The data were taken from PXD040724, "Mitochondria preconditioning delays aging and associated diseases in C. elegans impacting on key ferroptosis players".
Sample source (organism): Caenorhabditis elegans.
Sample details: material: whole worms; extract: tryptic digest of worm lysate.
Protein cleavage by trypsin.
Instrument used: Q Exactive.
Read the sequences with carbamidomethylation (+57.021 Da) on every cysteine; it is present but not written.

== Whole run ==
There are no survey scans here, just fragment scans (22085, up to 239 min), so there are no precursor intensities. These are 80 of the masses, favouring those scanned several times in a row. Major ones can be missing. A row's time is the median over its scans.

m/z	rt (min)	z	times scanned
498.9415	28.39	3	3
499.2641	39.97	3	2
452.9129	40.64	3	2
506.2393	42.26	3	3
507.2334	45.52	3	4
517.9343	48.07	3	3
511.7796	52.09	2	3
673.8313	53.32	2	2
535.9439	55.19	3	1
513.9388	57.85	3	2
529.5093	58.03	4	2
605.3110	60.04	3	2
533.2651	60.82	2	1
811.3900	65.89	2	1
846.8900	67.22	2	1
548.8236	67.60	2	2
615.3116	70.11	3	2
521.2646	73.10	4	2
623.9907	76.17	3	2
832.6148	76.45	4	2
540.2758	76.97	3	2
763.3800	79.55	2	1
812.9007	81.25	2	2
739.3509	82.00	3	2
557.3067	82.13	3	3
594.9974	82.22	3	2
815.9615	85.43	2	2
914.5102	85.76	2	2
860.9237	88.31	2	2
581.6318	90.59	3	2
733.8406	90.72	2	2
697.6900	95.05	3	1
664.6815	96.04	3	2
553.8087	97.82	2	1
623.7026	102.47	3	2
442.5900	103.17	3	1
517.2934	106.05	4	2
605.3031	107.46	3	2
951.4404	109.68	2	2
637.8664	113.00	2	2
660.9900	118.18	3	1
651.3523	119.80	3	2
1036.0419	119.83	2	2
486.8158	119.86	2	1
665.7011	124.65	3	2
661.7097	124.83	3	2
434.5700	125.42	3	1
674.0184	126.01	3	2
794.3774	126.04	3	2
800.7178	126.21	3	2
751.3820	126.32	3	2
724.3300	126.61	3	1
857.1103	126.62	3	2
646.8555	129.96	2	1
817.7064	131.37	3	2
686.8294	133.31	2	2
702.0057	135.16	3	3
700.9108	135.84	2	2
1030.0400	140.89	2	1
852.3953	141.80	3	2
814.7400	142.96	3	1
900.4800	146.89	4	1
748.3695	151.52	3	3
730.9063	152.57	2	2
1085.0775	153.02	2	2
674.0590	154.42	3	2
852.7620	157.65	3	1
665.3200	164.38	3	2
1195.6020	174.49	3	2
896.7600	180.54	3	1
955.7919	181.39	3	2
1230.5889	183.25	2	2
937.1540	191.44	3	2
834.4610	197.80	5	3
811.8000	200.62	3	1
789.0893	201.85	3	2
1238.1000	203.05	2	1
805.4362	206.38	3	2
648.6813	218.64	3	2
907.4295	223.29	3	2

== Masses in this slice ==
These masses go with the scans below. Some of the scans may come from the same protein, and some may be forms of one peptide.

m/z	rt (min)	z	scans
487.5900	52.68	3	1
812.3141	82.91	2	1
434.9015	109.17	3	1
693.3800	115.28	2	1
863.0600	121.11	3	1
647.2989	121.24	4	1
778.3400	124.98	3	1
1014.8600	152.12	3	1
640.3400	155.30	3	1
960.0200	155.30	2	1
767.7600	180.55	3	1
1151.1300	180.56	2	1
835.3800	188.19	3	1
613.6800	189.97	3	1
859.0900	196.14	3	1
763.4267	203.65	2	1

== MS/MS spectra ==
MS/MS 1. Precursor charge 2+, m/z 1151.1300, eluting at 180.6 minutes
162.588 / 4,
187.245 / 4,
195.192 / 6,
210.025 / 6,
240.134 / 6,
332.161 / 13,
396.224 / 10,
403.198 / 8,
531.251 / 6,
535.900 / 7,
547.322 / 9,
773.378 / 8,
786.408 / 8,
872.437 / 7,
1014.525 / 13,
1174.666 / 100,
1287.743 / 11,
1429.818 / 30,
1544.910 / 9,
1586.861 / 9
Assignment: VEPYAAQLAAIPQFAALGPVFK [low]
Marked peaks: 332.161 = int PYA | 403.198 = int PYAA | 531.251 = int PYAAQ | 547.322 = y5 | 1014.525 = b10 | 1174.666 = y11 | 1287.743 = y12 | 1429.818 = y14

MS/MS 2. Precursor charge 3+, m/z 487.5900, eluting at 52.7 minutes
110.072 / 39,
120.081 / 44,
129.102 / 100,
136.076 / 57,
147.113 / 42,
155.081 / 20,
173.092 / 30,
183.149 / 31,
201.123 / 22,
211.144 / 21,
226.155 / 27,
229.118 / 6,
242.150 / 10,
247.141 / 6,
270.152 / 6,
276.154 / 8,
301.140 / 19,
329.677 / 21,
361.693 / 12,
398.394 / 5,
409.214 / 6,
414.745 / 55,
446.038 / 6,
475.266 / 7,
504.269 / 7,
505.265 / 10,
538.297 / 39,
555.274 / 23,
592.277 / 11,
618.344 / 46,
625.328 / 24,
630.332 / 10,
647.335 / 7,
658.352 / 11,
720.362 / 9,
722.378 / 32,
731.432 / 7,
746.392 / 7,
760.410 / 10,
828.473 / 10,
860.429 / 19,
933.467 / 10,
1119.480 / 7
Assignment: EAPKTPNPSSYIR at M+1 [high]
Marked peaks: 136.076 = imm(Y) | 173.092 = a2 | 361.693 = y6^2 | 409.214 = b4-NH3 | 538.297 = y4 | 625.328 = y5 | 630.332 = y11^2 | 720.362 = b7-H2O | 722.378 = y6 | 933.467 = y8

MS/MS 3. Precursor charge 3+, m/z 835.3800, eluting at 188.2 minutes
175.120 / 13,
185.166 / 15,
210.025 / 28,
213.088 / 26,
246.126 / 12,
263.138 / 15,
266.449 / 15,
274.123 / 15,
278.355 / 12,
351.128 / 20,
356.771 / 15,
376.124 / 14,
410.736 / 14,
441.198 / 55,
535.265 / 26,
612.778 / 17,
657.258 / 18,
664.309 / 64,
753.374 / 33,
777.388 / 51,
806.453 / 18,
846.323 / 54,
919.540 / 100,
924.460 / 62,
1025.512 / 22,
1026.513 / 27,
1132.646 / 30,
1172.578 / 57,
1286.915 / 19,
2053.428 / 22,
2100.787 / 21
Assignment: CLVDDDQPDSSVFTFIESCLR at M+1 [high]
Marked peaks: 175.120 = y1 | 213.088 = int PD | 246.126 = a2 | 274.123 = b2 | 535.265 = y4 | 664.309 = y5 | 777.388 = y6 | 846.323 = b7 | 924.460 = y7 | 1025.512 = y8 | 1026.513 = y8 13C | 1172.578 = y9

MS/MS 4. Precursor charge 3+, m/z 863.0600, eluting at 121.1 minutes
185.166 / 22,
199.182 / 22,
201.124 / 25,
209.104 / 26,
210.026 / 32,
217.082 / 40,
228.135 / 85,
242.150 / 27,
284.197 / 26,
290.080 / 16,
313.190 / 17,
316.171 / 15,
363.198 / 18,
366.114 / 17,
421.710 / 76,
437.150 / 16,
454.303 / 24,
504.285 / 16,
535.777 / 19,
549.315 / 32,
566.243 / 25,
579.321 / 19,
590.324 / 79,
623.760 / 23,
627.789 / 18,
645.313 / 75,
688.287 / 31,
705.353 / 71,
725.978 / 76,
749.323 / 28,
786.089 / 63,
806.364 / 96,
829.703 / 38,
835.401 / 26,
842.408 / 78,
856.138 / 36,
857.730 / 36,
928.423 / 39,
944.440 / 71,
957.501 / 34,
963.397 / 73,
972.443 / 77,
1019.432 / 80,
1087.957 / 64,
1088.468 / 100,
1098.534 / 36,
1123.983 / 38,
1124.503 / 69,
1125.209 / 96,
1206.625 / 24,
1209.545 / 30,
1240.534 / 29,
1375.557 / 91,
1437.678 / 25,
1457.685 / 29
Assignment: VAGLAHLCEFIEDCEHDNLSTR at M+1 [very high]
Marked peaks: 228.135 = b3 | 242.150 = int AGL | 363.198 = y3 | 421.710 = y7^2 | 437.150 = int CEF | 549.315 = b6 | 566.243 = y9^2 | 590.324 = y5 | 623.760 = y10^2 | 688.287 = y11^2 | 705.353 = y6 | 829.703 = y21^3 | 842.408 = y7 | 1019.432 = y16^2 | 1087.957 = y17^2 | 1098.534 = b10 | 1375.557 = y11 | 1437.678 = b13-H2O

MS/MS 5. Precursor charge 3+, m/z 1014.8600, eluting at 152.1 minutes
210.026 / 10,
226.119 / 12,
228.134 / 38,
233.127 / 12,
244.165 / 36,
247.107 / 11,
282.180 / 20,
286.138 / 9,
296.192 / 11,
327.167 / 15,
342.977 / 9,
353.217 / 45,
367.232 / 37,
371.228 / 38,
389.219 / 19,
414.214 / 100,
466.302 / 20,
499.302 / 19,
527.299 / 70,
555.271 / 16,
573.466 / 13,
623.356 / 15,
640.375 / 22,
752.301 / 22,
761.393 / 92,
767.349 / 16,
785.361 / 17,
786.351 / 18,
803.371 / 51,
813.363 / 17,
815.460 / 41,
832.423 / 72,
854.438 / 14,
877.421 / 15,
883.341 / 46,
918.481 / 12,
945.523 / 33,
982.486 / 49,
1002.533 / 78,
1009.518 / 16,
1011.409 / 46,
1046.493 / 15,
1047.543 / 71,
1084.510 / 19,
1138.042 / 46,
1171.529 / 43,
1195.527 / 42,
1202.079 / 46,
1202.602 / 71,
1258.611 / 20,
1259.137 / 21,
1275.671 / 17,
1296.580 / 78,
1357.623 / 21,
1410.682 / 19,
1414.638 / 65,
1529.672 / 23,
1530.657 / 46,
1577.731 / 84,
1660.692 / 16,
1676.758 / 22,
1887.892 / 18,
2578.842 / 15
Assignment: AIVSLPQTTPSEIQPAITALQMCCTSPK [high]
Marked peaks: 244.165 = y2 | 282.180 = int PAI | 286.138 = int TPS | 327.167 = int PQT | 353.217 = b4-H2O | 371.228 = b4 | 466.302 = b5-H2O | 752.301 = y6 | 883.341 = y7 | 1011.409 = y8 | 1195.527 = y10 | 1296.580 = y11 | 1577.731 = y14

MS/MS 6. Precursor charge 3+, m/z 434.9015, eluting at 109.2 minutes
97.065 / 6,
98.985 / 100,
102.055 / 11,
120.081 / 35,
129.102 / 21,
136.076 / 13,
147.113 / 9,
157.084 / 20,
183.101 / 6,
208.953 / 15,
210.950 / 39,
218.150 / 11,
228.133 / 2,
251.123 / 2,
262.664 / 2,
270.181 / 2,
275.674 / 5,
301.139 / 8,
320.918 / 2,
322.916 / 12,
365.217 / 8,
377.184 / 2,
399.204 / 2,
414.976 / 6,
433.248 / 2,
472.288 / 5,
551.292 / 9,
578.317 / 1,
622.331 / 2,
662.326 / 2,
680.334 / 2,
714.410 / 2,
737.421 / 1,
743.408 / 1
Assignment: FKLYAEWFAK [very high]
Marked peaks: 102.055 = imm(E) | 120.081 = imm(F) | 129.102 = y1-H2O | 136.076 = imm(Y) | 147.113 = y1 | 218.150 = y2 | 365.217 = y3 | 551.292 = y4 | 578.317 = y9^2 | 662.326 = y5-H2O | 680.334 = y5

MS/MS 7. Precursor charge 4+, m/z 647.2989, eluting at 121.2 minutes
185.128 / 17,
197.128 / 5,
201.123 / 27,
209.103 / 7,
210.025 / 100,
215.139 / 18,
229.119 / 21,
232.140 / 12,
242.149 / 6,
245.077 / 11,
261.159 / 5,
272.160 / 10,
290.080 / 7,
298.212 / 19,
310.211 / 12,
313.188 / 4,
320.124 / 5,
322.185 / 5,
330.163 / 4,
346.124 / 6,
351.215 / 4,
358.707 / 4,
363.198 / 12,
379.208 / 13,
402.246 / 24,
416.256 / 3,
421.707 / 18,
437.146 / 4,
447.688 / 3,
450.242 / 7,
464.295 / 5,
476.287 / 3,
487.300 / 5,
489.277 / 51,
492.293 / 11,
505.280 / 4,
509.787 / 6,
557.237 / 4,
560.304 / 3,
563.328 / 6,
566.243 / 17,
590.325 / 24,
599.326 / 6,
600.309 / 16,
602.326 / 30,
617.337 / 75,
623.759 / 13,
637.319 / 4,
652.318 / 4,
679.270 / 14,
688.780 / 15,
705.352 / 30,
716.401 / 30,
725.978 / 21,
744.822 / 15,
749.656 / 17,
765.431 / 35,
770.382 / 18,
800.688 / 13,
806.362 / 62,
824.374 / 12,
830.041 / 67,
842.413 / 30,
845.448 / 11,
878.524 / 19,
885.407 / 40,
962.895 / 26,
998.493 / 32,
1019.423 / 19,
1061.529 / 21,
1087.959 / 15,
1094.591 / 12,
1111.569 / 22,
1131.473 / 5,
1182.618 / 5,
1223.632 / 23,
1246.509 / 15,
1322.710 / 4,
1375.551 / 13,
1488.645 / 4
Assignment: VAGLAHLCEFIEDCEHDNLSTR [very high]
Marked peaks: 242.149 = int AGL | 313.188 = int AGLA | 322.185 = int LAH | 363.198 = y3 | 379.208 = int GLAH | 421.707 = y7^2 | 437.146 = int CEF | 476.287 = y4 | 557.237 = y9-H2O^2 | 566.243 = y9^2 | 590.325 = y5 | 623.759 = y10^2 | 679.270 = y11-H2O^2 | 705.352 = y6 | 744.822 = y12^2 | 842.413 = y7 | 962.895 = y15^2 | 1019.423 = y16^2 | 1087.959 = y17^2 | 1131.473 = y9 | 1246.509 = y10 | 1375.551 = y11 | 1488.645 = y12

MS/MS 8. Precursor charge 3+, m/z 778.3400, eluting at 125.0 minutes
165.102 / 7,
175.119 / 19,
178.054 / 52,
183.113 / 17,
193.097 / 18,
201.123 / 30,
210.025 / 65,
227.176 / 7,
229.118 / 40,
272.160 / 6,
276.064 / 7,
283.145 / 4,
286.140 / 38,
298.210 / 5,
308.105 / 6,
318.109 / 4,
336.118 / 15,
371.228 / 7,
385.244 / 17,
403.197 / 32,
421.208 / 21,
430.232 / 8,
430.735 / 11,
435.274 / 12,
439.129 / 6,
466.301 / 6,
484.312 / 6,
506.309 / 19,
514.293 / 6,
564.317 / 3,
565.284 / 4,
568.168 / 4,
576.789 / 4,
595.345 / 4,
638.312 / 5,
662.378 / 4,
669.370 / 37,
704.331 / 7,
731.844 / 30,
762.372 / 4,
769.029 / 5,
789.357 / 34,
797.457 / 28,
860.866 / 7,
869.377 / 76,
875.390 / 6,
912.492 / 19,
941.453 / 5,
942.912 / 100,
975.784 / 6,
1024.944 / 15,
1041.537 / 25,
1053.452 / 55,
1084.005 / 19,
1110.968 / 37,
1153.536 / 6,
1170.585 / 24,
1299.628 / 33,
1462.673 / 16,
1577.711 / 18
Assignment: LDGYFCDYEEEDKYAFLR [very high]
Marked peaks: 175.119 = y1 | 201.123 = a2 | 229.118 = b2 | 276.064 = int CD | 286.140 = b3 | 308.105 = int FC | 336.118 = int DGY | 435.274 = y3 | 439.129 = int CDY | 506.309 = y4 | 568.168 = int CDYE | 576.789 = y9-H2O^2 | 669.370 = y5 | 731.844 = y11^2 | 789.357 = y12^2 | 797.457 = y6 | 860.866 = y13-NH3^2 | 869.377 = y13^2 | 912.492 = y7 | 942.912 = y14^2 | 1041.537 = y8 | 1153.536 = y9-NH3 | 1170.585 = y9 | 1299.628 = y10 | 1462.673 = y11 | 1577.711 = y12

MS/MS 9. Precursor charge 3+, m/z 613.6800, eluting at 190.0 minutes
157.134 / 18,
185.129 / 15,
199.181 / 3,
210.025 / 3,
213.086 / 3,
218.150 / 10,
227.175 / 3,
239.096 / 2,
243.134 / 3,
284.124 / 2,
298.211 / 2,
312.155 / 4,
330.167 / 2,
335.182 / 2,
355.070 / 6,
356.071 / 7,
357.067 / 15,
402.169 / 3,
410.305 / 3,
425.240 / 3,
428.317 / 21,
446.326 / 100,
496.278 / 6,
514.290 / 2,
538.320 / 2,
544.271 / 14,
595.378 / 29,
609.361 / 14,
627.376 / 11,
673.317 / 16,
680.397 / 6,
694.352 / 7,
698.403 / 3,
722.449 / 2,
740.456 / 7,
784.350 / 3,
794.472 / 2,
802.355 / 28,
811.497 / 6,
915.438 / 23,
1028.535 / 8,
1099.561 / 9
Assignment: AIVETIIAIIEENPDAK [high]
Marked peaks: 157.134 = a2 | 185.129 = b2 | 199.181 = int II-CO | 213.086 = int PD | 218.150 = y2 | 227.175 = int II | 243.134 = int IE | 284.124 = int PDA | 298.211 = int IIA | 312.155 = int VET-H2O | 330.167 = int VET | 496.278 = b5-H2O | 514.290 = b5 | 544.271 = y5 | 609.361 = b6-H2O | 627.376 = b6 | 673.317 = y6 | 722.449 = b7-H2O | 740.456 = b7 | 784.350 = y7-H2O | 802.355 = y7 | 811.497 = b8 | 915.438 = y8 | 1028.535 = y9 | 1099.561 = y10

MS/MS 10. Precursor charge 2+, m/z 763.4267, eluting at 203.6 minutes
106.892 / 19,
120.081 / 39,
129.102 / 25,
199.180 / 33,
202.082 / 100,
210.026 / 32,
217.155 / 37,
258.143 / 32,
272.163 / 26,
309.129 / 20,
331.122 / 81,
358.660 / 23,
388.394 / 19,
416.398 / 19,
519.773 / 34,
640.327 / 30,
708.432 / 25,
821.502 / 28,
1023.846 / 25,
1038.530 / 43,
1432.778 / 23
Assignment: SNEPLVADLVISAVV [high]
Marked peaks: 202.082 = b2 | 217.155 = y2 | 258.143 = int SAV | 331.122 = b3 | 640.327 = b6 | 1038.530 = b10

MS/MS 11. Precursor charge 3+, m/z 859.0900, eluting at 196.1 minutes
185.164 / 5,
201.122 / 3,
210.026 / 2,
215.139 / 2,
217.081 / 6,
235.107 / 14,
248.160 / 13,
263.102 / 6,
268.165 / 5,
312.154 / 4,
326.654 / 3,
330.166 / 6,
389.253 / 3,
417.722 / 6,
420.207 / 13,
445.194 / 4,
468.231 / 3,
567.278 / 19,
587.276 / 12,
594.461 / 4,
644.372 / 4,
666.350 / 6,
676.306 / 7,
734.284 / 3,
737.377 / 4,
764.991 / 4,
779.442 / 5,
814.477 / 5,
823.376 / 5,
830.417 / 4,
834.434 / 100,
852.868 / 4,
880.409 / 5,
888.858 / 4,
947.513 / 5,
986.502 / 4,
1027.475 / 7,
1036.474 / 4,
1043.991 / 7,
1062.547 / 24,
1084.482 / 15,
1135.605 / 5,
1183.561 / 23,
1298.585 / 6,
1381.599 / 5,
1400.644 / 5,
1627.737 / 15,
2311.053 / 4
Assignment: DFLYHFGFGVDTLDIPAVFGDTK at M+1 [very high]
Marked peaks: 215.139 = int TL | 217.081 = int DT | 235.107 = a2 | 248.160 = y2 | 263.102 = b2 | 268.165 = int PAV | 312.154 = int DTL-H2O | 330.166 = int DTL | 417.722 = y8^2 | 420.207 = y4 | 445.194 = int DTLD | 567.278 = y5 | 666.350 = y6 | 676.306 = b5 | 737.377 = y7 | 823.376 = b6 | 834.434 = y8 | 880.409 = b7 | 947.513 = y9 | 1027.475 = b8 | 1062.547 = y10 | 1084.482 = b9 | 1183.561 = b10 | 1298.585 = b11 | 1381.599 = b12-H2O | 1627.737 = b14

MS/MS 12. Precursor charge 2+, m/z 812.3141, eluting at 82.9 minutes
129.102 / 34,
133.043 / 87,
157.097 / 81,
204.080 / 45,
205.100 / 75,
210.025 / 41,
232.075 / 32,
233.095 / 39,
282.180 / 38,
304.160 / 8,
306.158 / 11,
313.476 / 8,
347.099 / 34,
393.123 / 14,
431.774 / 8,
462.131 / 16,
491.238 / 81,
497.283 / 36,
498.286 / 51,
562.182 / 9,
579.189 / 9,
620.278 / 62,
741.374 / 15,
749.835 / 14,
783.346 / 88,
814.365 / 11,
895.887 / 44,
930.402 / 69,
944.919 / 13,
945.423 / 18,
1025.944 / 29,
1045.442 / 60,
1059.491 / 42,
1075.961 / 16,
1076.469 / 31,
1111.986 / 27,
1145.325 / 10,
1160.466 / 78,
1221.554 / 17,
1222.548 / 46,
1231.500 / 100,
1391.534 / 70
Assignment: TMCADDFYEGQMR [very high]
Marked peaks: 133.043 = imm(C(cam)) | 204.080 = int CA-CO | 205.100 = a2 | 232.075 = int CA | 233.095 = b2 | 306.158 = y2 | 347.099 = int CAD | 393.123 = b3 | 462.131 = int CADD | 491.238 = y4 | 579.189 = b5 | 620.278 = y5 | 783.346 = y6 | 930.402 = y7 | 1045.442 = y8 | 1160.466 = y9 | 1231.500 = y10 | 1391.534 = y11

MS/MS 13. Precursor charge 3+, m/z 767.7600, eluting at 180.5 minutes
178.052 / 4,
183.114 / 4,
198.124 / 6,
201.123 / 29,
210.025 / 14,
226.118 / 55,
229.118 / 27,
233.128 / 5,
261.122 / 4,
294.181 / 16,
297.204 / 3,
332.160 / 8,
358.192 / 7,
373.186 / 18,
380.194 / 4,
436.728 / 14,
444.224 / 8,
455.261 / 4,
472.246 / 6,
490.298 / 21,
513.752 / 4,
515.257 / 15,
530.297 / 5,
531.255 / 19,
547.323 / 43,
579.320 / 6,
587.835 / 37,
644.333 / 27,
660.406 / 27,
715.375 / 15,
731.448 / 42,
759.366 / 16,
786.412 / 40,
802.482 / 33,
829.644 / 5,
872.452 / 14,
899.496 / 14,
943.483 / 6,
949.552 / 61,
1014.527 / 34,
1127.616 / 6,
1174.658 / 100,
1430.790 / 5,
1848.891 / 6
Assignment: VEPYAAQLAAIPQFAALGPVFK [very high]
Marked peaks: 198.124 = int PQ-CO | 201.123 = a2 | 226.118 = int PQ | 229.118 = b2 | 233.128 = int PY-CO | 261.122 = int PY | 294.181 = y2 | 332.160 = int PYA | 373.186 = int PQF | 444.224 = int PQFA | 490.298 = y4 | 530.297 = y5-NH3 | 531.255 = int PYAAQ | 547.323 = y5 | 579.320 = y11-NH3^2 | 587.835 = y11^2 | 660.406 = y6 | 731.448 = y7 | 759.366 = b7 | 802.482 = y8 | 872.452 = b8 | 943.483 = b9 | 949.552 = y9 | 1014.527 = b10 | 1127.616 = b11 | 1174.658 = y11

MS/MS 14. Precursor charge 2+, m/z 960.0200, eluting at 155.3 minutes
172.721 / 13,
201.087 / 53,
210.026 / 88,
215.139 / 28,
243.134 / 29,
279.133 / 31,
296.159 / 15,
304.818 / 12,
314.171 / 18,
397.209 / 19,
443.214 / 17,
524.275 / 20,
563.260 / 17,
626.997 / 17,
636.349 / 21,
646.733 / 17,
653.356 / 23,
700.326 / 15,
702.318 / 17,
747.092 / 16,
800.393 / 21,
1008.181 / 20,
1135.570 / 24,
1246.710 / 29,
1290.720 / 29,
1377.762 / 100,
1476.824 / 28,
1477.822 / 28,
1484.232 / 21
Assignment: ELAEVSDDVIIVTSSLTK [high]
Marked peaks: 215.139 = a2 | 243.134 = b2 | 296.159 = b3-H2O | 314.171 = b3 | 443.214 = b4 | 524.275 = b5-H2O | 636.349 = y6 | 1290.720 = y12 | 1377.762 = y13 | 1476.824 = y14 | 1477.822 = y14 13C

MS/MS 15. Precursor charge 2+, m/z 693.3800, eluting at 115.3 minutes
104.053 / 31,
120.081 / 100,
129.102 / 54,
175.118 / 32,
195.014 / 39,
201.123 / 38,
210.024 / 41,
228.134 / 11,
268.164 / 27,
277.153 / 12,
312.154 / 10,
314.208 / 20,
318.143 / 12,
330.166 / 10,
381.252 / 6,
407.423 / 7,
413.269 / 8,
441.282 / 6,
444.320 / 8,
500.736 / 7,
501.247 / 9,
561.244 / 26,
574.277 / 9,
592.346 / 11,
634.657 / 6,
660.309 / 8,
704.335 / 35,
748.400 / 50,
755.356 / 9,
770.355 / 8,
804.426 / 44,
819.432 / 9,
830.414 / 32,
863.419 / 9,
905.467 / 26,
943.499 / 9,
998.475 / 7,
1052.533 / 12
Assignment: ISEILGLVPCER [very high]
Marked peaks: 175.118 = y1 | 201.123 = b2 | 312.154 = b3-H2O | 330.166 = b3 | 561.244 = y4 | 660.309 = y5 | 830.414 = y7 | 943.499 = y8
Probable co-eluting peptide: TSFFTPDGAVFAK, 2+, precursor 694.35. Ions: 592.346 = y6 | 804.426 = y8 | 905.467 = y9 | 1052.533 = y10

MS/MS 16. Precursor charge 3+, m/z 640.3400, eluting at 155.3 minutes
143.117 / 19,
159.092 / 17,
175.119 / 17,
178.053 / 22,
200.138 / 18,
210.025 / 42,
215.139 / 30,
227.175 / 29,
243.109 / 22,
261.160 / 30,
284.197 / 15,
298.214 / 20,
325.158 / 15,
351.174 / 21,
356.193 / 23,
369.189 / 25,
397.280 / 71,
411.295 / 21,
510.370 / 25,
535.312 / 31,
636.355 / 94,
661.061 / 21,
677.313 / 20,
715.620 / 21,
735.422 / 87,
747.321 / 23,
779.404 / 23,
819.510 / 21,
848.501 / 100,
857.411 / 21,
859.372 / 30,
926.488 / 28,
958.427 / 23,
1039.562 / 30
Assignment: ELAEVSDDVIIVTSSLTK [high]
Marked peaks: 215.139 = a2 | 535.312 = y5 | 636.355 = y6 | 735.422 = y7 | 848.501 = y8 | 859.372 = b8 | 958.427 = b9

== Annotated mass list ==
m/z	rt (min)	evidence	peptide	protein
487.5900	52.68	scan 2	EAPKTPNPSSYIR at M+1	copg-1
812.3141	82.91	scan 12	TMCADDFYEGQMR	upp-1
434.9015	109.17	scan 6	FKLYAEWFAK	upp-1
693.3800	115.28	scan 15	ISEILGLVPCER	copg-1
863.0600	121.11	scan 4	VAGLAHLCEFIEDCEHDNLSTR at M+1	copg-1
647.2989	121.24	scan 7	VAGLAHLCEFIEDCEHDNLSTR	copg-1
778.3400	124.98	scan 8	LDGYFCDYEEEDKYAFLR	upp-1
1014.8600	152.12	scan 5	AIVSLPQTTPSEIQPAITALQMCCTSPK	copg-1
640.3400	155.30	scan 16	ELAEVSDDVIIVTSSLTK	copg-1
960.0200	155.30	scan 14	ELAEVSDDVIIVTSSLTK	copg-1
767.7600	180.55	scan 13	VEPYAAQLAAIPQFAALGPVFK	copg-1
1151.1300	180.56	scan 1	VEPYAAQLAAIPQFAALGPVFK (uncertain)	copg-1, if the peptide is right
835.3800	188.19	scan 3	CLVDDDQPDSSVFTFIESCLR at M+1	copg-1
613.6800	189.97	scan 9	AIVETIIAIIEENPDAK	copg-1
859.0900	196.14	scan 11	DFLYHFGFGVDTLDIPAVFGDTK at M+1	upp-1
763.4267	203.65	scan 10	SNEPLVADLVISAVV	copg-1

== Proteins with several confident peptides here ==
- Scans 2, 3, 4, 5, 7, 9, 10, 13, 14, 15 and 16: 9 peptides of Probable coatomer subunit gamma (copg-1, Q22498). These scans cover residues 90-107, 235-255, 268-295, 411-449, 457-469, 604-625, 797-808 and 856-870 of its 870 residues. Scan 1 may belong here too.
- Scans 6, 8, 11 and 12: 4 peptides of Uridine and thymidine phosphorylase (upp-1, Q23588). These scans cover residues 24-46, 57-66 and 193-223 of its 295 residues.